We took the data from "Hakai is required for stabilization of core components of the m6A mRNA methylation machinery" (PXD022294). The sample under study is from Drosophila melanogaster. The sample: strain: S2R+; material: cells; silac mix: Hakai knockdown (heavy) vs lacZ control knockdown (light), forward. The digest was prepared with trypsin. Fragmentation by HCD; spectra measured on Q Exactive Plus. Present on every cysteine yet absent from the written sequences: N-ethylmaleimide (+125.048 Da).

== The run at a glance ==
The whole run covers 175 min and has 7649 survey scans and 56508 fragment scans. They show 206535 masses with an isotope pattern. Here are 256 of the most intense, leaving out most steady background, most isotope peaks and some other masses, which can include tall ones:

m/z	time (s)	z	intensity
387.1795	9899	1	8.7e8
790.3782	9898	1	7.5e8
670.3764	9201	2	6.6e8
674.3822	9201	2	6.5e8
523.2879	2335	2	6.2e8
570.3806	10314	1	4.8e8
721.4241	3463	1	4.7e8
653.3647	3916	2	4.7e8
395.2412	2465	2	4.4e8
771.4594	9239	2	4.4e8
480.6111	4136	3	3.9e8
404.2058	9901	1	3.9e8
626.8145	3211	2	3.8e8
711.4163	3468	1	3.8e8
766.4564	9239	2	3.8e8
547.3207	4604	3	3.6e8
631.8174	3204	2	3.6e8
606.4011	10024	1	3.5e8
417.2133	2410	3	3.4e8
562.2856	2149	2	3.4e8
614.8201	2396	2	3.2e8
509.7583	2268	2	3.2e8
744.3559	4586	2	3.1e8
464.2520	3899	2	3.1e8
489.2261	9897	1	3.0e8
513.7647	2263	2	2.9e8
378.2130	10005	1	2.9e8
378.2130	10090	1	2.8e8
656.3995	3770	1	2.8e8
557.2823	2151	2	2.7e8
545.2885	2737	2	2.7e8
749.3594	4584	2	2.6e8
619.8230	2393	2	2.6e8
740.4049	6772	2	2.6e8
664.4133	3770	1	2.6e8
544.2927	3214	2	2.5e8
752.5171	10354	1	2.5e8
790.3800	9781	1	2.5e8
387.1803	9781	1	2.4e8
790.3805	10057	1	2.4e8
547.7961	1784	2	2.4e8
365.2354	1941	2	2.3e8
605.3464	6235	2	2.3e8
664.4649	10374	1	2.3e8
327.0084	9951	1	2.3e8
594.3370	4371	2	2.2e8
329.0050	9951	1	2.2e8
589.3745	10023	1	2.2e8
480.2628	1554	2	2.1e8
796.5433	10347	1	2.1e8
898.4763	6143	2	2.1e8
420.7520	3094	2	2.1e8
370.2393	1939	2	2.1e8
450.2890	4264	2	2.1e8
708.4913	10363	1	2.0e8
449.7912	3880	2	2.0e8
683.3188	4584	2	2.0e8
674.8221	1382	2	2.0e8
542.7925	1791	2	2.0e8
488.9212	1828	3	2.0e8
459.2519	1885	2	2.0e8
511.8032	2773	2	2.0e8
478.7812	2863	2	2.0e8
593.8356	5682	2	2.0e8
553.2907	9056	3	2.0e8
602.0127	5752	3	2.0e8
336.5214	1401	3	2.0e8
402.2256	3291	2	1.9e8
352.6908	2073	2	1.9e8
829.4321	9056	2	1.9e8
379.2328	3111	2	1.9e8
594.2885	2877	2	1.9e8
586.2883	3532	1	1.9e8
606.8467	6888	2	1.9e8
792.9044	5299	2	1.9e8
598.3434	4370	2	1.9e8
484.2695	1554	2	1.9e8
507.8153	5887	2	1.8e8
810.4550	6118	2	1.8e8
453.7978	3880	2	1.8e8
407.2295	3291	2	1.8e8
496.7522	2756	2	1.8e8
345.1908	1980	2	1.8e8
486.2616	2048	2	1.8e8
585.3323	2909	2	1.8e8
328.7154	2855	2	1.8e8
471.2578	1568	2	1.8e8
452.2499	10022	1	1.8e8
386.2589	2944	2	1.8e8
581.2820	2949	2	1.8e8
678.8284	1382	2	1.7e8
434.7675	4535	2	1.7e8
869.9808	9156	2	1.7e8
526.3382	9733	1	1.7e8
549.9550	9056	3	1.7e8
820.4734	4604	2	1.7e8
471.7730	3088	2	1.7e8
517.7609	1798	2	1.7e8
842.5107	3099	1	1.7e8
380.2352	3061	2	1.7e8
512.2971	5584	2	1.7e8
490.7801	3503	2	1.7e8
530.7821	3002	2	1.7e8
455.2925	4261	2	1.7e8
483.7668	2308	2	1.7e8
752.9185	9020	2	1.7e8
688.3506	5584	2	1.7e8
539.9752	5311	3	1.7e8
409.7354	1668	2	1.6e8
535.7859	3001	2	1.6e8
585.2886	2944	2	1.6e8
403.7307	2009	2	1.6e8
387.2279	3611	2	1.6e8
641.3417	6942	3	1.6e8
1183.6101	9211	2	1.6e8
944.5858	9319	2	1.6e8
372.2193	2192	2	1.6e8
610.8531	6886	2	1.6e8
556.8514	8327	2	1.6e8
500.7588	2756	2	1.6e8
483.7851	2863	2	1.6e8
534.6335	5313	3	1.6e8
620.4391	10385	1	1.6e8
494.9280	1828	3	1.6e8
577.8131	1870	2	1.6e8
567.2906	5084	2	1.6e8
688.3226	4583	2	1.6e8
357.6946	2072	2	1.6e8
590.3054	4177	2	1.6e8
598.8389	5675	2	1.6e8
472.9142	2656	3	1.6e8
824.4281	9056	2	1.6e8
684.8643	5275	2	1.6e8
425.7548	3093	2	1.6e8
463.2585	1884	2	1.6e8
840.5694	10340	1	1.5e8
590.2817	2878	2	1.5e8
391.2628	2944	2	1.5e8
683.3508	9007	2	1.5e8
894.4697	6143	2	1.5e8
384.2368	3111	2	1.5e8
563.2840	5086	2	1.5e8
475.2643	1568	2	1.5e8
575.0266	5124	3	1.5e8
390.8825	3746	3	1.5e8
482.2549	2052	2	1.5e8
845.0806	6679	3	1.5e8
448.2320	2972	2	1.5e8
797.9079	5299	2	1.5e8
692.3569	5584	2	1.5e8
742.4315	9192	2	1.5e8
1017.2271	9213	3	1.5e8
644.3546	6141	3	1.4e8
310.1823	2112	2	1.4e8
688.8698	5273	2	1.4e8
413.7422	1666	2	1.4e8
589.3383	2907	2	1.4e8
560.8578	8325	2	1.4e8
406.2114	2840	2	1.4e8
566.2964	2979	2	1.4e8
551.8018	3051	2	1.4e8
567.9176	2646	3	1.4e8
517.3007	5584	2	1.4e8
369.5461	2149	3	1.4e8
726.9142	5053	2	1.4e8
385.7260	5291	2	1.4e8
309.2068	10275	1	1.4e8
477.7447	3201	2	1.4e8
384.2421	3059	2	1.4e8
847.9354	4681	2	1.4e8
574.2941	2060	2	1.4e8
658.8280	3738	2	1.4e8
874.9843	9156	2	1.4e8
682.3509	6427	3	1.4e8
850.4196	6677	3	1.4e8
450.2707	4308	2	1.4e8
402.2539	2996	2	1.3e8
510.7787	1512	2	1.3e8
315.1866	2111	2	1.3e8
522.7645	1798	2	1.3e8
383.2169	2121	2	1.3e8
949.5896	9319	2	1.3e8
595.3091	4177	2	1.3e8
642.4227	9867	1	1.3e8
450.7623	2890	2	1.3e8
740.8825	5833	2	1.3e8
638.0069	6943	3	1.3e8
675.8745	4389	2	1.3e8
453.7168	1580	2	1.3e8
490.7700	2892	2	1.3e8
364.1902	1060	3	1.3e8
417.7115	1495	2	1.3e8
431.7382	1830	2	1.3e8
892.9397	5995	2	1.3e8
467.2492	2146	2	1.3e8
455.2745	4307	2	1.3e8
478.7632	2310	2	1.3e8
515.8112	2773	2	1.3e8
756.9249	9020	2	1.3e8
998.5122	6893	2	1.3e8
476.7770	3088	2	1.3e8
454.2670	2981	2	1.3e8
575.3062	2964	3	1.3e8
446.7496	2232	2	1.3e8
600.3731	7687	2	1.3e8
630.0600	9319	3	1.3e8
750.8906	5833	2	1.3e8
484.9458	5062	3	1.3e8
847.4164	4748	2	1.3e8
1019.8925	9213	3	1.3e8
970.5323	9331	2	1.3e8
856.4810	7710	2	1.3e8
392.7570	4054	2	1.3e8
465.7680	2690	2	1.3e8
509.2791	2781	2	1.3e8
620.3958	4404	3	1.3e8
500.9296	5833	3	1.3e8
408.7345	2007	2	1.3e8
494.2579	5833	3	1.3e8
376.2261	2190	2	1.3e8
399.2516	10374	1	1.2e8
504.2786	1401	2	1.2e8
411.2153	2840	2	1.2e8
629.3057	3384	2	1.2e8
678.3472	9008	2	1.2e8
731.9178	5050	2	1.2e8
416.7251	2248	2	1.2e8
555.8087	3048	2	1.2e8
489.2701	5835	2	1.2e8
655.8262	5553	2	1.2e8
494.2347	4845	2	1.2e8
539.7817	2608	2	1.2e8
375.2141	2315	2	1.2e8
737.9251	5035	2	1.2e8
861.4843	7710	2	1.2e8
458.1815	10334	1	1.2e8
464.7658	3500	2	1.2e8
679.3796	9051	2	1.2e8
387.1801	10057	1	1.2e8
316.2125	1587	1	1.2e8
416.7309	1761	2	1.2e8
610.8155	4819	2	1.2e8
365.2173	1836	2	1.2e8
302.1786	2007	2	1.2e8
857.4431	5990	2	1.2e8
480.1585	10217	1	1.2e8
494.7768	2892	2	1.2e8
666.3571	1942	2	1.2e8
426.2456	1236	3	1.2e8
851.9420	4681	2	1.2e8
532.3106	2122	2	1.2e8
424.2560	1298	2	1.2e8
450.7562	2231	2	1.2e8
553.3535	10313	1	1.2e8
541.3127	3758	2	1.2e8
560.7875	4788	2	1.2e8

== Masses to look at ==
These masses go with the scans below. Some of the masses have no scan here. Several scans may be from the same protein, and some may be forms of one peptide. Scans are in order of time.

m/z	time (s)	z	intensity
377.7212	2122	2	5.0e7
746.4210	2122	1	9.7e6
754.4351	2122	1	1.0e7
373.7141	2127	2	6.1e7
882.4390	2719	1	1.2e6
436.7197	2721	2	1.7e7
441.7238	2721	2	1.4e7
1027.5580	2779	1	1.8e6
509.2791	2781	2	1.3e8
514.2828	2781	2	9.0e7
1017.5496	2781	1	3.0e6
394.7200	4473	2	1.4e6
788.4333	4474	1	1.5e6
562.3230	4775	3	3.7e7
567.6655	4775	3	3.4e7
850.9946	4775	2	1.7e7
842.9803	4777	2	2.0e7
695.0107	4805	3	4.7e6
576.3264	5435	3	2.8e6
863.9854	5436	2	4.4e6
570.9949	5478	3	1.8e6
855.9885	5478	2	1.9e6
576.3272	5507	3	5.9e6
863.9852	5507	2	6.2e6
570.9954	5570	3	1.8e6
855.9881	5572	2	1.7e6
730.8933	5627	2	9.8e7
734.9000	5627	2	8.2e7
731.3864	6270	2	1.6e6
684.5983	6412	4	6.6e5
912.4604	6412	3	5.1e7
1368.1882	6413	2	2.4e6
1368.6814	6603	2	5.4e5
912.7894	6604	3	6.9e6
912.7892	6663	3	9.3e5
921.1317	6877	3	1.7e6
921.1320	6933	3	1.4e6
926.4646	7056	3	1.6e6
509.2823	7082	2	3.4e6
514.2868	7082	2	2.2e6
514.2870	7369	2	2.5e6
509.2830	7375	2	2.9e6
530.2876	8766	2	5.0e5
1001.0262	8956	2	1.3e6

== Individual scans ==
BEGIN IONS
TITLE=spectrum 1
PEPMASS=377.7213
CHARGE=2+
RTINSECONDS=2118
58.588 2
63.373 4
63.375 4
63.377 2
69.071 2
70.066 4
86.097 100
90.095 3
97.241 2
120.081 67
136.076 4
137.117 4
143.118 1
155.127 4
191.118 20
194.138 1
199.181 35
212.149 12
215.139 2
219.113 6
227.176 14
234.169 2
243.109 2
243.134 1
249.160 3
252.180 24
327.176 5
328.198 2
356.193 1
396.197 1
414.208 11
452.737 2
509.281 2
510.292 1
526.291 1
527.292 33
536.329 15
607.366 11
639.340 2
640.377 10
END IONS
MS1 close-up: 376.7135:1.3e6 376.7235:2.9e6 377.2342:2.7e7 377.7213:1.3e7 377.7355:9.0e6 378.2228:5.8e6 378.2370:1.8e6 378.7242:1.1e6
Rank 1: FAGNIPK[Label:13C(6)15N(2)]
Probability: 0.95
Competing matches: n/a
Peak identities:
70.07,immonium P
86.10,immonium L/I
120.08,immonium F
137.12,y1-H2O
155.13,y1
191.12,a2
219.11,b2
234.17,y2-H2O
243.11,internal AGN
252.18,y2
356.19,internal AGNI
536.33,y5
607.37,y6

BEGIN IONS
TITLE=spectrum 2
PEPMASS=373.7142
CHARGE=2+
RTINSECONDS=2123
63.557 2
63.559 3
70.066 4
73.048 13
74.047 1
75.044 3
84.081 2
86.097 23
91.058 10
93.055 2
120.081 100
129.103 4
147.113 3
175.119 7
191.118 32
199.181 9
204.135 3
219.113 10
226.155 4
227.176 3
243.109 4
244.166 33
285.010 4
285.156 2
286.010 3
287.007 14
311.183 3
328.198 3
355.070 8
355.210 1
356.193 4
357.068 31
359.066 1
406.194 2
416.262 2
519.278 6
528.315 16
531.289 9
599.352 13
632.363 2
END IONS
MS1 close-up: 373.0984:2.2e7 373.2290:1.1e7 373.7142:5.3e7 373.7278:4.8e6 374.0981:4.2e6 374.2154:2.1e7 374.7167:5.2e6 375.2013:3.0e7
Compared with scan 1, the neutral mass is about 8.01 Da lighter. The peaks in common include scan 1's b2. Moved by the same mass: that scan's y1 to 147.11, y2 to 244.17, y5 to 528.32, y6 to 599.35.
Rank 1: FAGNIPK
Probability: 0.98
Competing matches: n/a
Peak identities:
70.07,immonium P
84.08,immonium K-NH3
86.10,immonium L/I
120.08,immonium F
129.10,y1-H2O
147.11,y1
191.12,a2
219.11,b2
226.16,y2-H2O
243.11,internal AGN
244.17,y2
285.16,internal GNI
356.19,internal AGNI
528.32,y5
599.35,y6

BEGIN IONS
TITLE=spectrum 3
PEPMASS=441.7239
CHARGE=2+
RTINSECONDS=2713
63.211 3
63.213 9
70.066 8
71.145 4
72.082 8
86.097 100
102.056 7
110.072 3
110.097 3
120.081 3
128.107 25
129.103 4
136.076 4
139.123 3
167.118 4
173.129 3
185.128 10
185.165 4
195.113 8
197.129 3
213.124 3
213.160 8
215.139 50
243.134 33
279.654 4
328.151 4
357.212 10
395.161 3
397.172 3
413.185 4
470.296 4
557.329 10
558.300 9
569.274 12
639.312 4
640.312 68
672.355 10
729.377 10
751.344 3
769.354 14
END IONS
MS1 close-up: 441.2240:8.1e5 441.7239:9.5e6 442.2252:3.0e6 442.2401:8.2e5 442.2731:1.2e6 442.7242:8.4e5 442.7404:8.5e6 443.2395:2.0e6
Rank 1: LEAGVCR[Label:13C(6)15N(4)]
Probability: 0.99
Competing matches: n/a
Peak identities:
72.08,immonium V
86.10,immonium L/I
102.06,immonium E
167.12,y1-H2O
185.13,y1
215.14,a2
243.13,b2
413.19,y2
569.27,y4
640.31,y5
751.34,y6-H2O
769.35,y6

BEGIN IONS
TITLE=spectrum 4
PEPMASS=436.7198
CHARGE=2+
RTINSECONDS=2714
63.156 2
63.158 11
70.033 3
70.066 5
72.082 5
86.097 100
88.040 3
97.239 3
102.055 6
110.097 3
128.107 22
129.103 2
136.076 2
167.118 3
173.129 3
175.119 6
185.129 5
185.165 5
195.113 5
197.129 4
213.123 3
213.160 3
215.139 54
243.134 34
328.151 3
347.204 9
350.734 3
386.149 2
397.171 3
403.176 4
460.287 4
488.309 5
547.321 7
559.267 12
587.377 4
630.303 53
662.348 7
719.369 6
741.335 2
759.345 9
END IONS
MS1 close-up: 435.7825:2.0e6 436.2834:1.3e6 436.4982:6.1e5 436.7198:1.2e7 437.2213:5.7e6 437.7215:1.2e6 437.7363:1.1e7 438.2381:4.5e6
Compared with scan 3, the neutral mass is about 10.01 Da lighter. Recurring here: that scan's b2. Shifted by that mass: that scan's y1 to 175.12, y2 to 403.18, y4 to 559.27, y5 to 630.30, y6 to 759.35.
Rank 1: LEAGVCR
Probability: 0.99
Competing matches: n/a
Peak identities:
72.08,immonium V
86.10,immonium L/I
102.06,immonium E
175.12,y1
215.14,a2
243.13,b2
386.15,y2-NH3
403.18,y2
559.27,y4
630.30,y5
741.34,y6-H2O
759.35,y6

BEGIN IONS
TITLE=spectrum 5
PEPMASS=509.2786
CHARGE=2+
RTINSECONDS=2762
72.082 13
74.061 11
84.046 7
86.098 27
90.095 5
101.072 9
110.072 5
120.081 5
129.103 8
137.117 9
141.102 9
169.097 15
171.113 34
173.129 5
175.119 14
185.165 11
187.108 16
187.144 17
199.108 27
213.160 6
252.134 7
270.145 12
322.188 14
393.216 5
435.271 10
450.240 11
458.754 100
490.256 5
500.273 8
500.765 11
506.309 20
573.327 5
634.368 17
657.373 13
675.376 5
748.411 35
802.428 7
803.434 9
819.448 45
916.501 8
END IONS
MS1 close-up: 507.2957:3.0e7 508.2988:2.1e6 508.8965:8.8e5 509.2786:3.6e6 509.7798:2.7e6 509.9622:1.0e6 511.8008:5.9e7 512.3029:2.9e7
Rank 1: TPANQAIFR
Probability: 0.99
Competing matches: n/a
Peak identities:
74.06,a1
84.05,immonium Q-NH3
86.10,immonium L/I
101.07,immonium Q
120.08,immonium F
141.10,internal PA-CO
169.10,internal PA
171.11,a2
175.12,y1
199.11,b2
252.13,b3-H2O
270.15,b3
322.19,y2
435.27,y3
450.24,y8-NH3++
458.75,y8++
500.27,prec-H2O++
500.77,prec-NH3++
506.31,y4
634.37,y5
748.41,y6
802.43,y7-NH3
819.45,y7
916.50,y8

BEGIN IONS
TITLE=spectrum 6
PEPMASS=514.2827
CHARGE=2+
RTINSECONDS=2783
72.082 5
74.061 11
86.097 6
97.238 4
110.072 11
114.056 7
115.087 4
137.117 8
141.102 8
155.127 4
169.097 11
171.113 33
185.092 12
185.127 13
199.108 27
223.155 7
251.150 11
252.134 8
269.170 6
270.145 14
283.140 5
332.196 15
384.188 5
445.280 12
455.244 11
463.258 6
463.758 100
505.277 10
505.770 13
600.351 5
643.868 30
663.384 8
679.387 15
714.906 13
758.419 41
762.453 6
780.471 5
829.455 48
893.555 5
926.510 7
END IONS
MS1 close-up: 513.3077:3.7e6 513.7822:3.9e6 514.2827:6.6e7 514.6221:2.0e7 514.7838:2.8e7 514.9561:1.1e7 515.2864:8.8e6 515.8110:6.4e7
Relative to scan 5, this peptide measures about 10.01 Da heavier. The peaks in common include that scan's b2 and b3. Shifted by that mass: scan 5's y1 to 185.13, y2 to 332.20, y3 to 445.28, y6 to 758.42, y7 to 829.46.
Rank 1: TPANQAIFR[Label:13C(6)15N(4)]
Probability: 0.99
Competing matches: n/a
Peak identities:
74.06,a1
86.10,immonium L/I
141.10,internal PA-CO
169.10,internal PA
171.11,a2
185.13,y1
199.11,b2
252.13,b3-H2O
270.15,b3
283.14,internal PAN
332.20,y2
384.19,b4
445.28,y3
455.24,y8-NH3++
463.76,y8++
505.28,prec-H2O++
505.77,prec-NH3++
758.42,y6
829.46,y7
926.51,y8

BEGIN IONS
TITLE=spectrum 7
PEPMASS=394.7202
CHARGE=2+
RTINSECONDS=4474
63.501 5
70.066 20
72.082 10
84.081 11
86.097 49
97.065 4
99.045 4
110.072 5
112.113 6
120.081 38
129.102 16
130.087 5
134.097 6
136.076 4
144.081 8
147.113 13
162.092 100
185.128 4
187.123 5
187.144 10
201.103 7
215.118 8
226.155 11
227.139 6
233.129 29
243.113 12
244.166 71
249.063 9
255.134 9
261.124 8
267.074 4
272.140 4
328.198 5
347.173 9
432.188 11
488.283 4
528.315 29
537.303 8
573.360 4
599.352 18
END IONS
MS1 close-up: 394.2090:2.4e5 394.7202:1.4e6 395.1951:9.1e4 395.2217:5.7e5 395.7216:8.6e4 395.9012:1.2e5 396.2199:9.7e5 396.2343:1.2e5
Compared with scan 2, this peptide measures about 42.01 Da heavier. Recurring here: scan 2's y1, y2, y5 and y6. Moved by the same mass: that scan's b2 to 261.12.
Rank 1: [Acetyl]-FAGNIPK
Probability: 0.90
Competing matches: n/a
Peak identities:
70.07,immonium P
84.08,immonium K-NH3
86.10,immonium L/I
120.08,immonium F
129.10,y1-H2O
130.09,y1-NH3
147.11,y1
162.09,a1
226.16,y2-H2O
227.14,y2-NH3
233.13,a2
243.11,b2-H2O
244.17,y2
261.12,b2
432.19,b4
528.32,y5
599.35,y6

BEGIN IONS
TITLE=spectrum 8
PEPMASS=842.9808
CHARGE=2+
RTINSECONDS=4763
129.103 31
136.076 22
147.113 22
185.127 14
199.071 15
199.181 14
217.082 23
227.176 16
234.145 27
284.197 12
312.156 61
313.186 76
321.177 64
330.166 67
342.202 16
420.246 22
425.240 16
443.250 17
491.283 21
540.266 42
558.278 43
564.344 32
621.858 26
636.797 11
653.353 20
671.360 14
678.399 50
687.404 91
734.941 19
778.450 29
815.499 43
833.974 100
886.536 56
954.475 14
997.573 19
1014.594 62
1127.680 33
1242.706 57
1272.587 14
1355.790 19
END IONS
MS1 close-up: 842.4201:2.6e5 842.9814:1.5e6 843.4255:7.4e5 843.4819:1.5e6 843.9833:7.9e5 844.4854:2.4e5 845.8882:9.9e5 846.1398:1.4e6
Rank 1: ESIIDIQAKPVAVSSK
Probability: 0.99
Competing matches: n/a
Peak identities:
129.10,y1-H2O
147.11,y1
199.07,b2-H2O
199.18,internal II-CO
217.08,b2
227.18,internal II
234.15,y2
312.16,b3-H2O
313.19,internal IQA
321.18,y3
330.17,b3
342.20,internal IID
420.25,y4
425.24,b4-H2O
443.25,b4
491.28,y5
540.27,b5-H2O
558.28,b5
564.34,y11++
621.86,y12++
653.35,b6-H2O
671.36,b6
678.40,y13++
687.40,y7
734.94,y14++
778.45,y15++
815.50,y8
833.97,prec-H2O++
886.54,y9
997.57,y10-NH3
1014.59,y10
1127.68,y11
1242.71,y12
1355.79,y13

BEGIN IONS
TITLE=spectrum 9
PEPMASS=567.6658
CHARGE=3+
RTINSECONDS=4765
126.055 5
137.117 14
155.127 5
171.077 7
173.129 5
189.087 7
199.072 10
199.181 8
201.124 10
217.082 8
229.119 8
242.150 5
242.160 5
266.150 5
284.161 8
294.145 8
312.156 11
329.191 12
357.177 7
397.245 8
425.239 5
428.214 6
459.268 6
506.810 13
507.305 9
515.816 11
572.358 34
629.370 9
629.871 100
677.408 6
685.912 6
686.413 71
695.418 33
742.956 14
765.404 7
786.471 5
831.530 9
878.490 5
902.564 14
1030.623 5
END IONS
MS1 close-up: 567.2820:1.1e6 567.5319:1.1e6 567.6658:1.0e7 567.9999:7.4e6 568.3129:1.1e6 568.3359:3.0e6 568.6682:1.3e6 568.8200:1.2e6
Against scan 8, the neutral mass is about 16.03 Da heavier. Shared peaks include scan 8's b2. Shifted by that mass, divided by the ion's charge: scan 8's y8 to 831.53, y9 to 902.56, y10 to 1030.62, y11++ to 572.36, y12++ to 629.87.
Rank 1: ESIIDIQAK[Label:13C(6)15N(2)]PVAVSSK[Label:13C(6)15N(2)]
Probability: 0.99
Competing matches: n/a
Peak identities:
137.12,y1-H2O
155.13,y1
173.13,internal SI-CO
189.09,a2
199.07,b2-H2O
201.12,internal SI
217.08,b2
229.12,internal ID
242.15,internal IQ
242.16,y2
312.16,b3-H2O
329.19,y3
357.18,internal DIQ
425.24,b4-H2O
428.21,internal DIQA
506.81,y10-H2O++
507.31,y10-NH3++
515.82,y10++
572.36,y11++
629.87,y12++
677.41,y7-H2O
686.41,y13++
695.42,y7
742.96,y14++
786.47,y15++
831.53,y8
902.56,y9
1030.62,y10

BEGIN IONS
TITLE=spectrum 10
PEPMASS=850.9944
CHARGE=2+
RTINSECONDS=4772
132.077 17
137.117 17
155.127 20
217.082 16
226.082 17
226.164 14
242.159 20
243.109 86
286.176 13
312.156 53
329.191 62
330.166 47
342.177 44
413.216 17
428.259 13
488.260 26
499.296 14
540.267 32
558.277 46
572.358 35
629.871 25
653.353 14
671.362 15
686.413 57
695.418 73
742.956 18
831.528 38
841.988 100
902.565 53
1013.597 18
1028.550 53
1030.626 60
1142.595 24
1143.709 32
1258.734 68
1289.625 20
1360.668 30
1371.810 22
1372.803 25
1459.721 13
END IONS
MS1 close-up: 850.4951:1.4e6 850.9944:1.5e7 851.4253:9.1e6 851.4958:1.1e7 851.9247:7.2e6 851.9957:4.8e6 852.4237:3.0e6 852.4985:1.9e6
Same neutral mass as scan 9, at another charge and at about the same time. Shared peaks include that scan's y7, y8, y9, y10, y11++, y12++, y13++ and y14++.
Rank 1: ESIIDIQAK[Label:13C(6)15N(2)]PVAVSSK[Label:13C(6)15N(2)]
Probability: 0.99
Competing matches: n/a
Peak identities:
137.12,y1-H2O
155.13,y1
217.08,b2
242.16,y2
312.16,b3-H2O
329.19,y3
330.17,b3
428.26,y4
499.30,y5
540.27,b5-H2O
558.28,b5
572.36,y11++
629.87,y12++
653.35,b6-H2O
671.36,b6
686.41,y13++
695.42,y7
742.96,y14++
831.53,y8
841.99,prec-H2O++
902.57,y9
1013.60,y10-NH3
1030.63,y10
1143.71,y11
1258.73,y12
1371.81,y13
1372.80,b13

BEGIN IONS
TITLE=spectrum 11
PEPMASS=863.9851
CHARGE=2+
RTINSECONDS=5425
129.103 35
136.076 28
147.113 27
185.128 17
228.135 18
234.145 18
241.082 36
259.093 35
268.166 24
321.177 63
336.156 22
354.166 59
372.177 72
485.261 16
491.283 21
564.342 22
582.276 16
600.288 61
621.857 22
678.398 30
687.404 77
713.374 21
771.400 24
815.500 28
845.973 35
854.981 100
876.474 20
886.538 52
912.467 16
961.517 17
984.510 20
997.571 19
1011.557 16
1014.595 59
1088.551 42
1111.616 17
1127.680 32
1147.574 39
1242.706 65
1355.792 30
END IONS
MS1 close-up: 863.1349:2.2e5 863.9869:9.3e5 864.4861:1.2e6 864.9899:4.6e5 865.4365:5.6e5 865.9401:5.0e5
Against scan 8, this peptide measures about 42.01 Da heavier. Recurring here: scan 8's y9, y10, y11, y11++, y12, y12++, y13 and y13++. Shifted by that mass: that scan's b2 to 259.09, b3 to 372.18, b4 to 485.26, b5 to 600.29, b6 to 713.37.
Rank 1: [Acetyl]-ESIIDIQAKPVAVSSK
Probability: 0.90
Competing matches: n/a
Peak identities:
129.10,y1-H2O
147.11,y1
234.15,y2
241.08,b2-H2O
259.09,b2
268.17,internal PVA
321.18,y3
354.17,b3-H2O
372.18,b3
485.26,b4
491.28,y5
564.34,y11++
582.28,b5-H2O
600.29,b5
621.86,y12++
678.40,y13++
687.40,y7
713.37,b6
815.50,y8
854.98,prec-H2O++
886.54,y9
912.47,b8
997.57,y10-NH3
1014.60,y10
1127.68,y11
1242.71,y12
1355.79,y13

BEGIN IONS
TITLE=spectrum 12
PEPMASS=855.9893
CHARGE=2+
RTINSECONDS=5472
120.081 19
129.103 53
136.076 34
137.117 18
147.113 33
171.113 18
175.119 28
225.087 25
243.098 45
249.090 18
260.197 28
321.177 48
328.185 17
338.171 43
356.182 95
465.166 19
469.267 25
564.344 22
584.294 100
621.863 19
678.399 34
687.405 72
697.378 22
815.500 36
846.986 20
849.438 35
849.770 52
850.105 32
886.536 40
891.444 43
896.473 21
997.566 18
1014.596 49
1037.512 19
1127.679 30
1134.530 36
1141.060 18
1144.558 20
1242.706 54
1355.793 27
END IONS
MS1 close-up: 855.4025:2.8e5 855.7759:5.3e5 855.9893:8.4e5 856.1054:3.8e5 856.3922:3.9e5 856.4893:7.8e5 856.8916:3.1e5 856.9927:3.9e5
Compared with scan 8, the neutral mass is about 26.02 Da heavier. The peaks in common include that scan's y9, y10, y11, y11++, y12, y12++, y13 and y13++. Shifted by that mass: scan 8's b2 to 243.10, b3 to 356.18, b4 to 469.27, b5 to 584.29, b6 to 697.38.
Rank 1: [Delta:H(2)C(2)]-ESIIDIQAKPVAVSSK
Probability: 0.90
Competing matches: n/a
Peak identities:
129.10,y1-H2O
147.11,y1
171.11,internal VA
225.09,b2-H2O
243.10,b2
321.18,y3
328.19,a3
338.17,b3-H2O
356.18,b3
469.27,b4
564.34,y11++
584.29,b5
621.86,y12++
678.40,y13++
687.41,y7
697.38,b6
815.50,y8
846.99,prec-H2O++
886.54,y9
896.47,b8
997.57,y10-NH3
1014.60,y10
1127.68,y11
1242.71,y12
1355.79,y13

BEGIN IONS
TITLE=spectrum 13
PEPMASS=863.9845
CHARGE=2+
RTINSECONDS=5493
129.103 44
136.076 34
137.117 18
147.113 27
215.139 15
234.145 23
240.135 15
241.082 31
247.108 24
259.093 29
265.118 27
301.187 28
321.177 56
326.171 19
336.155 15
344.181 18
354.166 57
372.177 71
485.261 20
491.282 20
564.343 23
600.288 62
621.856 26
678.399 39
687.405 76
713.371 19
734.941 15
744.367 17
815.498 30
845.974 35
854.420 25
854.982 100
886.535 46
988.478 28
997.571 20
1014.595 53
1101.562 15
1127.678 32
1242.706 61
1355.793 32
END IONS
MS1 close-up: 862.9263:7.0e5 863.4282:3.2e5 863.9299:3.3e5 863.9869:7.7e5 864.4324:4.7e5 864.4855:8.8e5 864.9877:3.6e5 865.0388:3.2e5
Same precursor as scan 11. Recurring here: that scan's y9, y10, y11, y11++, y12, y12++, y13 and y13++.
Rank 1: [Acetyl]-ESIIDIQAKPVAVSSK
Probability: 0.90
Competing matches: n/a
Peak identities:
129.10,y1-H2O
147.11,y1
234.15,y2
241.08,b2-H2O
259.09,b2
321.18,y3
344.18,a3
354.17,b3-H2O
372.18,b3
485.26,b4
491.28,y5
564.34,y11++
600.29,b5
621.86,y12++
678.40,y13++
687.41,y7
713.37,b6
734.94,y14++
815.50,y8
854.98,prec-H2O++
886.54,y9
997.57,y10-NH3
1014.60,y10
1127.68,y11
1242.71,y12
1355.79,y13

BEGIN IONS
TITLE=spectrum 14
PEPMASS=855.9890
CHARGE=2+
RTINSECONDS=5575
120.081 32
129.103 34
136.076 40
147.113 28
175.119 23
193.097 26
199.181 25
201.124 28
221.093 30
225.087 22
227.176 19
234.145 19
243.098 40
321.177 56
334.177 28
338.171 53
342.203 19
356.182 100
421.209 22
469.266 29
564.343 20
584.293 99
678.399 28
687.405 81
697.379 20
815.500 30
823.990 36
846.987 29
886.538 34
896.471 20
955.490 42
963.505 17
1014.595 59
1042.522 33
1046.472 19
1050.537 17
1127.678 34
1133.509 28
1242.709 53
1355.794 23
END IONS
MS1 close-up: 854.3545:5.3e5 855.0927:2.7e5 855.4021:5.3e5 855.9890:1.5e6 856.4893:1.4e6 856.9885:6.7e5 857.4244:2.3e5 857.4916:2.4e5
Same precursor as scan 12, but 2 min later. The peaks in common include that scan's y8, y9, y10, y11, y11++, y12, y13 and y13++.
Rank 1: [Delta:H(2)C(2)]-ESIIDIQAKPVAVSSK
Probability: 0.90
Competing matches: n/a
Peak identities:
129.10,y1-H2O
147.11,y1
199.18,internal II-CO
201.12,internal SI
225.09,b2-H2O
227.18,internal II
234.15,y2
243.10,b2
321.18,y3
338.17,b3-H2O
342.20,internal IID
356.18,b3
469.27,b4
564.34,y11++
584.29,b5
678.40,y13++
687.41,y7
697.38,b6
815.50,y8
846.99,prec-H2O++
886.54,y9
896.47,b8
1014.60,y10
1127.68,y11
1242.71,y12
1355.79,y13

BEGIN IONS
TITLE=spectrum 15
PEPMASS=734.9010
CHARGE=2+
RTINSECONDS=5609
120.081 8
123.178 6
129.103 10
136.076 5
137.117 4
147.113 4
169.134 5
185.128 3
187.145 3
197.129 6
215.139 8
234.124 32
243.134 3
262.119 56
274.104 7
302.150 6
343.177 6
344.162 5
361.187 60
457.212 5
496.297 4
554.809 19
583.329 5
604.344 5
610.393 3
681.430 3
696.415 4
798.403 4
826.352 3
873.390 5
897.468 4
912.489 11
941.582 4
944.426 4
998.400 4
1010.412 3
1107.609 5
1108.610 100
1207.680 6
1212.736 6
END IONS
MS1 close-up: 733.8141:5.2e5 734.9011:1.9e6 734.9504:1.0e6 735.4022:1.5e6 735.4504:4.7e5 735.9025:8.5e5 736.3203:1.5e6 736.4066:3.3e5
Rank 1: NFVPVSELSGQVGK[Label:13C(6)15N(2)]
Probability: 0.90
Competing matches: n/a
Peak identities:
120.08,immonium F
137.12,y1-H2O
169.13,internal VP-CO
197.13,internal VP
215.14,internal EL-CO
234.12,a2
243.13,internal EL
262.12,b2
343.18,b3-H2O
344.16,b3-NH3
361.19,b3
496.30,y5
554.81,y11++
583.33,y6
604.34,y12++
696.42,y7
912.49,y9
1108.61,y11
1207.68,y12

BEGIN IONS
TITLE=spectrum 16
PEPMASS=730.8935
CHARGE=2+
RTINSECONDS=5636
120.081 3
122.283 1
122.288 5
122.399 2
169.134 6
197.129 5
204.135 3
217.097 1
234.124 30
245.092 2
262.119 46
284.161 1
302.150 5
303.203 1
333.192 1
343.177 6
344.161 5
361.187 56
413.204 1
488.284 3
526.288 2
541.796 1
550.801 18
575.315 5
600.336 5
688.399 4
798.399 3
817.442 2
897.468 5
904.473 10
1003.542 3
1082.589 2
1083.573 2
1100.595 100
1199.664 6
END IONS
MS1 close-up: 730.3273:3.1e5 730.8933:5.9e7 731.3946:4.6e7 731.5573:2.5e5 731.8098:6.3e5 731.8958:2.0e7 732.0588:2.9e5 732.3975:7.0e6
Against scan 15, the neutral mass is about 8.01 Da lighter. The peaks in common include that scan's b2 and b3. Shifted by that mass: that scan's y5 to 488.28, y6 to 575.32, y7 to 688.40, y9 to 904.47, y11 to 1100.60.
Rank 1: NFVPVSELSGQVGK
Probability: 0.99
Competing matches: n/a
Peak identities:
120.08,immonium F
169.13,internal VP-CO
197.13,internal VP
204.14,y2
234.12,a2
245.09,b2-NH3
262.12,b2
284.16,internal PVS
303.20,y3
333.19,a3
343.18,b3-H2O
344.16,b3-NH3
361.19,b3
413.20,internal PVSE
488.28,y5
526.29,internal PVSEL
541.80,y11-H2O++
550.80,y11++
575.32,y6
600.34,y12++
688.40,y7
817.44,y8
904.47,y9
1003.54,y10
1082.59,y11-H2O
1083.57,y11-NH3
1100.60,y11
1199.66,y12

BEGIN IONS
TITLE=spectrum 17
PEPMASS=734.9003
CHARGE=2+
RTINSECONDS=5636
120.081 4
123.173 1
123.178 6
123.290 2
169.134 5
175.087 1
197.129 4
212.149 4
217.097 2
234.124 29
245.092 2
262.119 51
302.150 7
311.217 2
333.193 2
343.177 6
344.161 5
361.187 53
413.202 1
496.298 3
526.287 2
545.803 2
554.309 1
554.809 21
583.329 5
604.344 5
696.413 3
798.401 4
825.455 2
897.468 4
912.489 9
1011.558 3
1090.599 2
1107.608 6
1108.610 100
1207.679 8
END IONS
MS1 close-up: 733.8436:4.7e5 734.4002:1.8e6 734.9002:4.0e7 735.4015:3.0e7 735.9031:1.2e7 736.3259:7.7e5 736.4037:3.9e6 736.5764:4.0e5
The same precursor as scan 15 and at about the same time. Shared peaks include scan 15's y5, y6, y7, y9, y11, y11++, y12 and y12++.
Rank 1: NFVPVSELSGQVGK[Label:13C(6)15N(2)]
Probability: 0.99
Competing matches: n/a
Peak identities:
120.08,immonium F
169.13,internal VP-CO
197.13,internal VP
212.15,y2
234.12,a2
245.09,b2-NH3
262.12,b2
311.22,y3
333.19,a3
343.18,b3-H2O
344.16,b3-NH3
361.19,b3
413.20,internal PVSE
496.30,y5
526.29,internal PVSEL
545.80,y11-H2O++
554.81,y11++
583.33,y6
604.34,y12++
696.41,y7
825.46,y8
912.49,y9
1011.56,y10
1090.60,y11-H2O
1108.61,y11
1207.68,y12

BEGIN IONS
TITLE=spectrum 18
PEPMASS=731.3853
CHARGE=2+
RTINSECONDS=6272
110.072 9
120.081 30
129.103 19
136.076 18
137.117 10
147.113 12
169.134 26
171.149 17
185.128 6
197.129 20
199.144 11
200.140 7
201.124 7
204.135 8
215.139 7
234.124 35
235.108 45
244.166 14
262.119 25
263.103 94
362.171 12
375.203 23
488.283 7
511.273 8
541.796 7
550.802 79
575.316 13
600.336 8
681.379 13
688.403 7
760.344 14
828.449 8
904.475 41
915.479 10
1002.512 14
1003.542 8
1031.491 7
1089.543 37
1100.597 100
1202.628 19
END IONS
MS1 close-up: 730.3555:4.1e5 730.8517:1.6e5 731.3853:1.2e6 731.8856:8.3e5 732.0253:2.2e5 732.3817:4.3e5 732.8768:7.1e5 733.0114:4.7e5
Compared with scan 16, the neutral mass is about 0.98 Da heavier. Shared peaks include scan 16's y5, y6, y7, y9, y10, y11, y11++ and y12++. Moved by the same mass: scan 16's b2 to 263.10, b3 to 362.17.
Rank 1: N[Deamidated]FVPVSELSGQVGK
Probability: 0.98
Competing matches: n/a
Peak identities:
120.08,immonium F
129.10,y1-H2O
147.11,y1
169.13,internal VP-CO
197.13,internal VP
201.12,internal LS
204.14,y2
235.11,a2
263.10,b2
362.17,b3
488.28,y5
541.80,y11-H2O++
550.80,y11++
575.32,y6
600.34,y12++
688.40,y7
904.48,y9
1003.54,y10
1100.60,y11

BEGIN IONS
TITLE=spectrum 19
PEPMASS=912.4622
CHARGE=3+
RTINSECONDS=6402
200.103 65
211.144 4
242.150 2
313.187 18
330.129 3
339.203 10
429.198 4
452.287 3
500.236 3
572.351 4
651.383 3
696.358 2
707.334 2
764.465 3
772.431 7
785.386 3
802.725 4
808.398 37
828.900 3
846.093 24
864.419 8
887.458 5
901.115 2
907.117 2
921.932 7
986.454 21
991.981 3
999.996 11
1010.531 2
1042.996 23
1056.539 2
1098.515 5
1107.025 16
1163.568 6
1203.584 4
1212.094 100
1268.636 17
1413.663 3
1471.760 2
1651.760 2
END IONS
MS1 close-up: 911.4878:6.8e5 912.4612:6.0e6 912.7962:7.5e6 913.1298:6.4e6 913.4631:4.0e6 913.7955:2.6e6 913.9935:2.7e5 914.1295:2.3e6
Rank 1: AQLPLQIEDASRPENADDAEGLNIR
Probability: 0.99
Competing matches: n/a
Peak identities:
200.10,b2
211.14,internal LP
242.15,internal QL
313.19,b3
339.20,internal QLP
429.20,internal IEDA
452.29,internal QLPL
572.35,y5
651.38,b6
696.36,internal PLQIED
707.33,y13++
764.47,b7
772.43,y7
785.39,y14++
808.40,y22+++
828.90,y15++
846.09,y23+++
864.42,y16++
887.46,y8
921.93,y17++
986.45,y18++
1043.00,y19++
1098.52,y20-NH3++
1107.03,y20++
1163.57,y21++
1203.58,y22-NH3++
1212.09,y22++
1268.64,y23++
1413.66,y13

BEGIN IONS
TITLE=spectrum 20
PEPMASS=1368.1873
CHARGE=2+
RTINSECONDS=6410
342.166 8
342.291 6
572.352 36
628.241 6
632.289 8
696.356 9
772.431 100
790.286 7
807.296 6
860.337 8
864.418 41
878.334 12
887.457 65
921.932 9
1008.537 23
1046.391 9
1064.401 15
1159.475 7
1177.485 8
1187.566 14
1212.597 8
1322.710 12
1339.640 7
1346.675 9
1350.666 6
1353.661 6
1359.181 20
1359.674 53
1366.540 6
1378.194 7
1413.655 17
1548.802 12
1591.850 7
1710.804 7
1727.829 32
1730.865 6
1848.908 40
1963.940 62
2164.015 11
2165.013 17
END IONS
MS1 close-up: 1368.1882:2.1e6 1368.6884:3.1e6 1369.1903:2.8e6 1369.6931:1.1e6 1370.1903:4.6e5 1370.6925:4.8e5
Same neutral mass as scan 19, at another charge and at about the same time. The peaks in common include scan 19's y5, y7, y8, y13, y16++ and y17++.
Rank 1: AQLPLQIEDASRPENADDAEGLNIR
Probability: 0.90
Competing matches: n/a
Peak identities:
572.35,y5
696.36,internal PLQIED
772.43,y7
864.42,y16++
887.46,y8
921.93,y17++
1008.54,b9
1187.57,y11
1322.71,b12
1359.18,prec-H2O++
1359.67,prec-NH3++
1413.66,y13
1548.80,b14
1710.80,y16-NH3
1727.83,y16
1848.91,b17
1963.94,b18
2164.02,b20
2165.01,b20 iso1

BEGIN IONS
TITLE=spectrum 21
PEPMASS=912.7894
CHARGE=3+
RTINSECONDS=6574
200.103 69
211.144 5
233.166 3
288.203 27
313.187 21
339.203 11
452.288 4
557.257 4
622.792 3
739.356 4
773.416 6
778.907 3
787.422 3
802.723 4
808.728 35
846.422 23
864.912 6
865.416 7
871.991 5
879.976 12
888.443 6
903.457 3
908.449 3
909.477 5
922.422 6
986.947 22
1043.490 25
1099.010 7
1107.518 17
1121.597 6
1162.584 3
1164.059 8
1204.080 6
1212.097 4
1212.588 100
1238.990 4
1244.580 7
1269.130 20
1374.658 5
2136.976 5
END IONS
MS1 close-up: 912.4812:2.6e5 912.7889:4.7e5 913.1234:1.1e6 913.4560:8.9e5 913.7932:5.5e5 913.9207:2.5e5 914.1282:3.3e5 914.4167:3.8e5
Relative to scan 19, this peptide measures about 0.98 Da heavier. The peaks in common include scan 19's b2 and b3. Shifted by that mass, divided by the ion's charge: scan 19's y7 to 773.42, y8 to 888.44, y16++ to 864.91, y17++ to 922.42, y18++ to 986.95.
Rank 1: AQLPLQIEDASRPENADDAEGLN[Deamidated]IR
Probability: 0.90
Competing matches: n/a
Peak identities:
200.10,b2
211.14,internal LP
288.20,y2
313.19,b3
339.20,internal QLP
452.29,internal QLPL
773.42,y7
808.73,y22+++
846.42,y23+++
864.91,y16++
865.42,y16++ iso1
888.44,y8
922.42,y17++
986.95,y18++
1043.49,y19++
1099.01,y20-NH3++
1107.52,y20++
1164.06,y21++
1204.08,y22-NH3++
1212.59,y22++
1269.13,y23++

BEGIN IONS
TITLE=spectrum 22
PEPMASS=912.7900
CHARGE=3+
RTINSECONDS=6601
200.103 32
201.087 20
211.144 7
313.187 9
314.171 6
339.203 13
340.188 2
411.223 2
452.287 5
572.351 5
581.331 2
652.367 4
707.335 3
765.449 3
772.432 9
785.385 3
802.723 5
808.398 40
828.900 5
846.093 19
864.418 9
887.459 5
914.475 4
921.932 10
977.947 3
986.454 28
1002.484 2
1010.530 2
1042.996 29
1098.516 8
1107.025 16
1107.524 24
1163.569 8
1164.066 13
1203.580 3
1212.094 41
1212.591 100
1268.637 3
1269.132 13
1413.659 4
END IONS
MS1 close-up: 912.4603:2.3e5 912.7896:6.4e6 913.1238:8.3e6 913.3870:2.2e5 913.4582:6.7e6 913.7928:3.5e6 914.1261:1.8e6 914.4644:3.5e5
Against scan 19, the neutral mass is about 0.98 Da heavier. Recurring here: that scan's y18++, y19++, y20++, y21++, y22++, y22+++, y23++ and y23+++. Shifted by that mass: scan 19's b2 to 201.09, b3 to 314.17, b6 to 652.37, b7 to 765.45.
Rank 1: AQ[Deamidated]LPLQIEDASRPENADDAEGLNIR
Probability: 0.90
Competing matches: n/a
Peak identities:
201.09,b2
211.14,internal LP
314.17,b3
339.20,internal PLQ
340.19,internal Q[Deamidated]LP
411.22,b4
452.29,internal LPLQ
572.35,y5
581.33,internal PLQIE
652.37,b6
707.34,y13++
765.45,b7
772.43,y7
785.39,y14++
808.40,y22+++
828.90,y15++
846.09,y23+++
864.42,y16++
887.46,y8
921.93,y17++
977.95,y18-NH3++
986.45,y18++
1002.48,y9
1043.00,y19++
1098.52,y20-NH3++
1107.03,y20++
1107.52,y20++ iso1
1163.57,y21++
1164.07,y21++ iso1
1203.58,y22-NH3++
1212.09,y22++
1212.59,y22++ iso1
1268.64,y23++
1413.66,y13

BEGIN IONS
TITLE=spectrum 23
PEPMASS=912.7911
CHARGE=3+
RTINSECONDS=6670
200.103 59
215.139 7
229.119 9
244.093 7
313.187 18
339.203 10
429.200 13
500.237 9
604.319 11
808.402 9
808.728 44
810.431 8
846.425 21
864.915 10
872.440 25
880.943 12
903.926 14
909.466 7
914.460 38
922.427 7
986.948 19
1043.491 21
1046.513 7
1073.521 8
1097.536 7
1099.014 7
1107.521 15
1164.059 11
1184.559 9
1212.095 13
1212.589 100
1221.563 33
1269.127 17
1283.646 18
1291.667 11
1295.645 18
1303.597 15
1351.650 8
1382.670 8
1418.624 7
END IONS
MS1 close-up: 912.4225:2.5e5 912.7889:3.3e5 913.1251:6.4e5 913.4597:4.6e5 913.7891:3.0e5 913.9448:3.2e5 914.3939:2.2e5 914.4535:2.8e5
Same precursor as scan 21, but 2 min later. A modification may sit on another residue here, which would move the fragments between the two sites. Shared peaks include that scan's y18++, y19++, y20++, y21++, y22++, y22+++, y23++ and y23+++.
Rank 1: AQLPLQIEDASRPEN[Deamidated]ADDAEGLNIR
Probability: 0.80
Competing matches: n/a
Peak identities:
200.10,b2
313.19,b3
339.20,internal QLP
429.20,internal IEDA
808.73,y22+++
846.43,y23+++
864.92,y16++
922.43,y17++
986.95,y18++
1043.49,y19++
1073.52,y10
1099.01,y20-NH3++
1107.52,y20++
1164.06,y21++
1212.59,y22++
1269.13,y23++

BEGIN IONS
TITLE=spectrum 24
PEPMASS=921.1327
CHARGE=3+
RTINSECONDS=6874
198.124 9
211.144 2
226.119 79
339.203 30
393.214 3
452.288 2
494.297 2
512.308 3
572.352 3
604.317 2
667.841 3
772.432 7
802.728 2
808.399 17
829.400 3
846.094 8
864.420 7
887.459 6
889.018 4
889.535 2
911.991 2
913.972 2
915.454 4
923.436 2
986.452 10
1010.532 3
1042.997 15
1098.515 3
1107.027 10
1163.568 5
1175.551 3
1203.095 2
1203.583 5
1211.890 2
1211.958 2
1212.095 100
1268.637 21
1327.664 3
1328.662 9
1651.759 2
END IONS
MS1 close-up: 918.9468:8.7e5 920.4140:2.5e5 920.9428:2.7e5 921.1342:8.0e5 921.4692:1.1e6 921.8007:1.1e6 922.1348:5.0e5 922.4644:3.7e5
Rank 1: [Delta:H(2)C(2)]-AQLPLQIEDASRPENADDAEGLNIR
Probability: 0.35
Competing matches: n/a
Peak identities:
198.12,a2
211.14,internal LP
226.12,b2
339.20,b3
452.29,internal QLPL
572.35,y5
772.43,y7
808.40,y22+++
846.09,y23+++
864.42,y16++
887.46,y8
915.45,prec-NH3+++
986.45,y18++
1043.00,y19++
1098.52,y20-NH3++
1107.03,y20++
1163.57,y21++
1203.10,y22-H2O++
1203.58,y22-NH3++
1212.10,y22++
1268.64,y23++

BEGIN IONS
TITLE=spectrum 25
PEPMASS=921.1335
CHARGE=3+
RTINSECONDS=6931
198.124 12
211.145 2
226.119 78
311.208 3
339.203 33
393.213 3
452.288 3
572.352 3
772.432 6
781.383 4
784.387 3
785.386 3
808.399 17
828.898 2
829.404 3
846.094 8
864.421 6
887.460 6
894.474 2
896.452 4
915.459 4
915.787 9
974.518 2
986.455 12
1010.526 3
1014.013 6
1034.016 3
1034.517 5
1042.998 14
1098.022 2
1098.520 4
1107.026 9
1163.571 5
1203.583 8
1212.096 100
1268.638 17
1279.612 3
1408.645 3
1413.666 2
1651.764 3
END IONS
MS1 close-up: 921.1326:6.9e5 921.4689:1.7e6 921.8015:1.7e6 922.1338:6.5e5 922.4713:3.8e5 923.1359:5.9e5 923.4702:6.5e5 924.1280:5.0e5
Against scan 19, the neutral mass is about 26.01 Da heavier. The peaks in common include that scan's y18++, y19++, y20++, y21++, y22++, y22+++, y23++ and y23+++. Shifted by that mass: that scan's b2 to 226.12, b3 to 339.20.
Rank 1: [Delta:H(2)C(2)]-AQLPLQIEDASRPENADDAEGLNIR
Probability: 0.80
Competing matches: n/a
Peak identities:
198.12,a2
211.15,internal LP
226.12,b2
311.21,a3
339.20,b3
452.29,internal QLPL
572.35,y5
772.43,y7
785.39,y14++
808.40,y22+++
828.90,y15++
829.40,y15++ iso1
846.09,y23+++
864.42,y16++
887.46,y8
915.46,prec-NH3+++
915.79,prec-NH3+++ iso1
986.46,y18++
1043.00,y19++
1098.02,y20-H2O++
1098.52,y20-NH3++
1107.03,y20++
1163.57,y21++
1203.58,y22-NH3++
1212.10,y22++
1268.64,y23++
1413.67,y13

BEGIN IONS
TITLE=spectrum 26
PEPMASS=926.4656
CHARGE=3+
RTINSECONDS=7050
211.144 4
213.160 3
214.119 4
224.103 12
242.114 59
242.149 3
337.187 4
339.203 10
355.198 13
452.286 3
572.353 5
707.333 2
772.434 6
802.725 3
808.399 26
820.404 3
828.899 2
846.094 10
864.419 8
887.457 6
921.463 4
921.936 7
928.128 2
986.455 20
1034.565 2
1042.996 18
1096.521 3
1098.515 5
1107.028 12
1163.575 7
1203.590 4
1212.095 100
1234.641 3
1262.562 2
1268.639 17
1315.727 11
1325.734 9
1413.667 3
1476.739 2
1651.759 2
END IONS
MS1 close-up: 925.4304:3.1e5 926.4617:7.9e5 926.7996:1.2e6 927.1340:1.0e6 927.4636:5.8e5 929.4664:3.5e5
Relative to scan 19, the neutral mass is about 42.01 Da heavier. Shared peaks include scan 19's y18++, y19++, y20++, y21++, y22++, y22+++, y23++ and y23+++. Shifted by that mass: that scan's b2 to 242.11, b3 to 355.20.
Rank 1: [Acetyl]-AQLPLQIEDASRPENADDAEGLNIR
Probability: 0.80
Competing matches: n/a
Peak identities:
211.14,internal LP
214.12,a2
224.10,b2-H2O
242.11,b2
242.15,internal QL
337.19,b3-H2O
339.20,internal QLP
355.20,b3
452.29,internal QLPL
572.35,y5
707.33,y13++
772.43,y7
808.40,y22+++
828.90,y15++
846.09,y23+++
864.42,y16++
887.46,y8
921.94,y17++
986.46,y18++
1043.00,y19++
1098.52,y20-NH3++
1107.03,y20++
1163.58,y21++
1203.59,y22-NH3++
1212.10,y22++
1268.64,y23++
1413.67,y13

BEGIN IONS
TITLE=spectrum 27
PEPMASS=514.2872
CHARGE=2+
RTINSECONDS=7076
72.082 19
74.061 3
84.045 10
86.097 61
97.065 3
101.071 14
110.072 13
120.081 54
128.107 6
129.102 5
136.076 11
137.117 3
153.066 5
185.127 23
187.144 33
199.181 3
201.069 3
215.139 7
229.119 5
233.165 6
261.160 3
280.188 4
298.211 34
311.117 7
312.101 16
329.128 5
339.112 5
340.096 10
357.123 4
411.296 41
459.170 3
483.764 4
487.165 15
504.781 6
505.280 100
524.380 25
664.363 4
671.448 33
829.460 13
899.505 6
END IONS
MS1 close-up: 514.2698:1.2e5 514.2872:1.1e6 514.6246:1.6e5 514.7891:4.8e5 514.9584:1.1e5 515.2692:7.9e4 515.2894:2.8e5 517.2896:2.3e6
Rank 1: QCFLILR[Label:13C(6)15N(4)]
Probability: 0.99
Competing matches: n/a
Peak identities:
84.05,immonium Q-NH3
86.10,immonium L/I
101.07,a1
120.08,immonium F
185.13,y1
233.17,internal FL-CO
261.16,internal FL
298.21,y2
329.13,a2
339.11,b2-H2O
340.10,b2-NH3
357.12,b2
411.30,y3
487.17,b3-NH3
505.28,prec-H2O++
524.38,y4
671.45,y5
899.51,y6

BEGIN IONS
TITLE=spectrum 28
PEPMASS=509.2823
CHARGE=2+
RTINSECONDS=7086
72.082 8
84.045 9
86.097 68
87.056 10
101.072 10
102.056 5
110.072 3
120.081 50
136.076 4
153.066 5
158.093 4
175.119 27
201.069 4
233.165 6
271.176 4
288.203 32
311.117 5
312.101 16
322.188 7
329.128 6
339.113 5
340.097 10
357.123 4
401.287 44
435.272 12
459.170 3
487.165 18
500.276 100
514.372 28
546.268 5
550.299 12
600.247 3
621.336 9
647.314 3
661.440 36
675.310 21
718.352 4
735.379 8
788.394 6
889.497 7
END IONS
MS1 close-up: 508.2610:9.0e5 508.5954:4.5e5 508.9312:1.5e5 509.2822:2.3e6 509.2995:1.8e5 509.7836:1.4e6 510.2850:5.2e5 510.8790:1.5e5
Against scan 27, this peptide measures about 10.01 Da lighter. Recurring here: that scan's b2. Shifted by that mass: scan 27's y1 to 175.12, y2 to 288.20, y3 to 401.29, y4 to 514.37, y5 to 661.44.
Rank 1: QCFLILR
Probability: 0.99
Competing matches: n/a
Peak identities:
84.05,immonium Q-NH3
86.10,immonium L/I
101.07,a1
120.08,immonium F
158.09,y1-NH3
175.12,y1
271.18,y2-NH3
288.20,y2
329.13,a2
339.11,b2-H2O
340.10,b2-NH3
357.12,b2
401.29,y3
487.17,b3-NH3
500.28,prec-H2O++
514.37,y4
600.25,b4-NH3
661.44,y5
889.50,y6

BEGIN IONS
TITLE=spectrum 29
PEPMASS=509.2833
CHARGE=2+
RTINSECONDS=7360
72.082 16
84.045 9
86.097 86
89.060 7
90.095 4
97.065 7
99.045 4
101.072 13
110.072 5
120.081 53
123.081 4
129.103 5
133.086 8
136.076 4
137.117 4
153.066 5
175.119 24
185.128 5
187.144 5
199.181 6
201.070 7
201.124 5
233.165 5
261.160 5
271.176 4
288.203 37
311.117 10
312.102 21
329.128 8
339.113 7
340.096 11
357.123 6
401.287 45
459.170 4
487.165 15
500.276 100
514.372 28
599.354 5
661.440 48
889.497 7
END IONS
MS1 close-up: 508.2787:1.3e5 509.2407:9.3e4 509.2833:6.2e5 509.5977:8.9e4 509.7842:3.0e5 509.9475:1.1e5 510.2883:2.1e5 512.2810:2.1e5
The same precursor as scan 28, but 5 min later. Shared peaks include scan 28's b2, y1, y2, y3, y4, y5 and y6.
Rank 1: QCFLILR
Probability: 0.99
Competing matches: n/a
Peak identities:
84.05,immonium Q-NH3
86.10,immonium L/I
101.07,a1
120.08,immonium F
175.12,y1
233.17,internal FL-CO
261.16,internal FL
271.18,y2-NH3
288.20,y2
329.13,a2
339.11,b2-H2O
340.10,b2-NH3
357.12,b2
401.29,y3
487.17,b3-NH3
500.28,prec-H2O++
514.37,y4
661.44,y5
889.50,y6

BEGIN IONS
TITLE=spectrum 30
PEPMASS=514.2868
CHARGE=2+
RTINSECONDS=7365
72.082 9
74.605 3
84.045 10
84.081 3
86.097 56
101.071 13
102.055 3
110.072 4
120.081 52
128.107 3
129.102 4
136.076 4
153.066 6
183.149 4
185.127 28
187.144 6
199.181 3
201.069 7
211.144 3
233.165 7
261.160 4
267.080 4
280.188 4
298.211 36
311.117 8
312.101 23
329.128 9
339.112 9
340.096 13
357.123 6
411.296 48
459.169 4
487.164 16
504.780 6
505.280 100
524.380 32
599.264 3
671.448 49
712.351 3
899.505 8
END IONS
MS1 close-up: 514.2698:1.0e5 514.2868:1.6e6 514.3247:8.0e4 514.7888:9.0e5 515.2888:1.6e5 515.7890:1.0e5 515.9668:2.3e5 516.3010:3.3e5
The same precursor as scan 27, but 5 min later. Shared peaks include that scan's b2, y1, y2, y3, y4, y5 and y6.
Rank 1: QCFLILR[Label:13C(6)15N(4)]
Probability: 0.99
Competing matches: n/a
Peak identities:
84.05,immonium Q-NH3
86.10,immonium L/I
101.07,a1
120.08,immonium F
185.13,y1
233.17,internal FL-CO
261.16,internal FL
298.21,y2
329.13,a2
339.11,b2-H2O
340.10,b2-NH3
357.12,b2
411.30,y3
487.16,b3-NH3
505.28,prec-H2O++
524.38,y4
599.26,b4-H2O
671.45,y5
712.35,b5-H2O
899.51,y6

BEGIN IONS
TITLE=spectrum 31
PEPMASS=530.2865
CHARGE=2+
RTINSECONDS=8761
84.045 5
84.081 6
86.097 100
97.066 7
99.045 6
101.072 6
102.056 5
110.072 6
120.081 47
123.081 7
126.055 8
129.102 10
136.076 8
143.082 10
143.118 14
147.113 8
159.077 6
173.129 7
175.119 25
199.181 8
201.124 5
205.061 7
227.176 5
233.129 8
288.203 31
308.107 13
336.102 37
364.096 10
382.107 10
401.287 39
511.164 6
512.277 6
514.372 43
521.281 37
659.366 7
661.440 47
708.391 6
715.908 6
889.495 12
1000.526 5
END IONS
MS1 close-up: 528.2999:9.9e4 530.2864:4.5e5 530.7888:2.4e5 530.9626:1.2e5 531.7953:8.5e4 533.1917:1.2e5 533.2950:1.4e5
Compared with scan 29, this peptide measures about 42.01 Da heavier. Shared peaks include scan 29's y1, y2, y3, y4, y5 and y6.
Rank 1: [Acetyl]-QCFLILR
Probability: 0.85
Competing matches: n/a
Peak identities:
84.05,immonium Q-NH3
86.10,immonium L/I
101.07,immonium Q
120.08,immonium F
143.08,a1
175.12,y1
199.18,internal LI-CO
227.18,internal LI
288.20,y2
382.11,b2-NH3
401.29,y3
514.37,y4
521.28,prec-H2O++
661.44,y5
889.50,y6

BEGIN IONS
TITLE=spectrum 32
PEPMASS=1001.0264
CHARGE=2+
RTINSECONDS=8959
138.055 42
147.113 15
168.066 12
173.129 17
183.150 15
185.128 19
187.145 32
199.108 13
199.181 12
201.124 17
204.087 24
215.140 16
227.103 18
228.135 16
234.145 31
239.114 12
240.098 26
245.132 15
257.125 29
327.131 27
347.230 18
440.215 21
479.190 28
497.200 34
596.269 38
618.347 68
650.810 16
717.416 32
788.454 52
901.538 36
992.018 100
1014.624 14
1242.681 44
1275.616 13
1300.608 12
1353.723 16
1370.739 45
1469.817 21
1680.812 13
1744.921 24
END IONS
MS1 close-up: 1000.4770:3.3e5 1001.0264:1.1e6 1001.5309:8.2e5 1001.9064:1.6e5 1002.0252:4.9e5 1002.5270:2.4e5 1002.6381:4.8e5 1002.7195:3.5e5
Rank 1: QQSSTVQCILAVGDVISK
Probability: 0.99
Competing matches: n/a
Peak identities:
147.11,y1
173.13,internal TV-CO
185.13,internal LA
201.12,internal TV
228.14,internal VQ
234.15,y2
239.11,b2-H2O
240.10,b2-NH3
257.13,b2
327.13,b3-NH3
347.23,y3
618.35,y6
717.42,y7
788.45,y8
901.54,y9
992.02,prec-H2O++
1014.62,y10
1242.68,y11
1353.72,y12-NH3
1370.74,y12
1469.82,y13
1744.92,y16

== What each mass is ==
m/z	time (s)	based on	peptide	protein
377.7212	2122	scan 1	FAGNIPK[Label:13C(6)15N(2)]	AspRS
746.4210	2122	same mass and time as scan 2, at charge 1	FAGNIPK	AspRS
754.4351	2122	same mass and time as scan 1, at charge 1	FAGNIPK[Label:13C(6)15N(2)]	AspRS
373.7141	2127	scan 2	FAGNIPK	AspRS
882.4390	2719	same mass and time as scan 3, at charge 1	LEAGVCR[Label:13C(6)15N(4)]	AspRS
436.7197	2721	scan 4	LEAGVCR	AspRS
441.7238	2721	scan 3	LEAGVCR[Label:13C(6)15N(4)]	AspRS
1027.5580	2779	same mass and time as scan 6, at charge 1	TPANQAIFR[Label:13C(6)15N(4)]	AspRS
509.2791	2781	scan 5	TPANQAIFR	AspRS
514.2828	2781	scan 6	TPANQAIFR[Label:13C(6)15N(4)]	AspRS
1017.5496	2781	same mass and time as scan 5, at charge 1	TPANQAIFR	AspRS
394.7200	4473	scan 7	[Acetyl]-FAGNIPK	AspRS
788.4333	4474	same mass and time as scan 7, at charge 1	[Acetyl]-FAGNIPK	AspRS
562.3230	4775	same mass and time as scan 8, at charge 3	ESIIDIQAKPVAVSSK	AspRS
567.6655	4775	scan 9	ESIIDIQAK[Label:13C(6)15N(2)]PVAVSSK[Label:13C(6)15N(2)]	AspRS
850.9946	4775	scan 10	ESIIDIQAK[Label:13C(6)15N(2)]PVAVSSK[Label:13C(6)15N(2)]	AspRS
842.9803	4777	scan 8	ESIIDIQAKPVAVSSK	AspRS
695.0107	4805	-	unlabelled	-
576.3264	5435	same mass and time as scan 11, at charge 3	[Acetyl]-ESIIDIQAKPVAVSSK	AspRS
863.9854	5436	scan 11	[Acetyl]-ESIIDIQAKPVAVSSK	AspRS
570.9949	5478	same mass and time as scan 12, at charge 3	[Delta:H(2)C(2)]-ESIIDIQAKPVAVSSK	AspRS
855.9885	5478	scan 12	[Delta:H(2)C(2)]-ESIIDIQAKPVAVSSK	AspRS
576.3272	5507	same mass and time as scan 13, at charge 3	[Acetyl]-ESIIDIQAKPVAVSSK	AspRS
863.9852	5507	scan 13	[Acetyl]-ESIIDIQAKPVAVSSK	AspRS
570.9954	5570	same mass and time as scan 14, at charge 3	[Delta:H(2)C(2)]-ESIIDIQAKPVAVSSK	AspRS
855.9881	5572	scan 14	[Delta:H(2)C(2)]-ESIIDIQAKPVAVSSK	AspRS
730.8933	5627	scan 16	NFVPVSELSGQVGK	AspRS
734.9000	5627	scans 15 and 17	NFVPVSELSGQVGK[Label:13C(6)15N(2)]	AspRS
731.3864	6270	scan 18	N[Deamidated]FVPVSELSGQVGK	AspRS
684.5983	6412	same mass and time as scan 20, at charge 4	AQLPLQIEDASRPENADDAEGLNIR	AspRS
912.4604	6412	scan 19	AQLPLQIEDASRPENADDAEGLNIR	AspRS
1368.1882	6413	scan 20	AQLPLQIEDASRPENADDAEGLNIR	AspRS
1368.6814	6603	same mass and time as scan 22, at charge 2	AQ[Deamidated]LPLQIEDASRPENADDAEGLNIR	AspRS
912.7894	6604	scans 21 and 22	AQ[Deamidated]LPLQIEDASRPENADDAEGLNIR	AspRS
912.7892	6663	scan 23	AQLPLQIEDASRPEN[Deamidated]ADDAEGLNIR (uncertain)	AspRS, if the peptide is right
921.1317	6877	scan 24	[Delta:H(2)C(2)]-AQLPLQIEDASRPENADDAEGLNIR (only a guess)	AspRS, if the peptide is right
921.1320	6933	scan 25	[Delta:H(2)C(2)]-AQLPLQIEDASRPENADDAEGLNIR (uncertain)	AspRS, if the peptide is right
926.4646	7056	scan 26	[Acetyl]-AQLPLQIEDASRPENADDAEGLNIR (uncertain)	AspRS, if the peptide is right
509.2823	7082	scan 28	QCFLILR	AspRS
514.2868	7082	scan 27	QCFLILR[Label:13C(6)15N(4)]	AspRS
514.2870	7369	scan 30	QCFLILR[Label:13C(6)15N(4)]	AspRS
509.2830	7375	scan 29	QCFLILR	AspRS
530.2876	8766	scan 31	[Acetyl]-QCFLILR	AspRS
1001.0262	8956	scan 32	QQSSTVQCILAVGDVISK	AspRS

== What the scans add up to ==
- Scans 1, 2, 3, 4, 5, 6, 7, 8, 9, 10, 11, 12, 13, 14, 15, 16, 17, 18, 19, 20, 21, 22, 27, 28, 29, 30, 31 and 32: 8 peptides of Aspartate--tRNA ligase, cytoplasmic (AspRS, Q7K0E6). These scans cover residues 73-86, 104-128, 133-155, 179-203 and 219-234 of its 531 residues. Scans 23, 24, 25 and 26 may belong here too.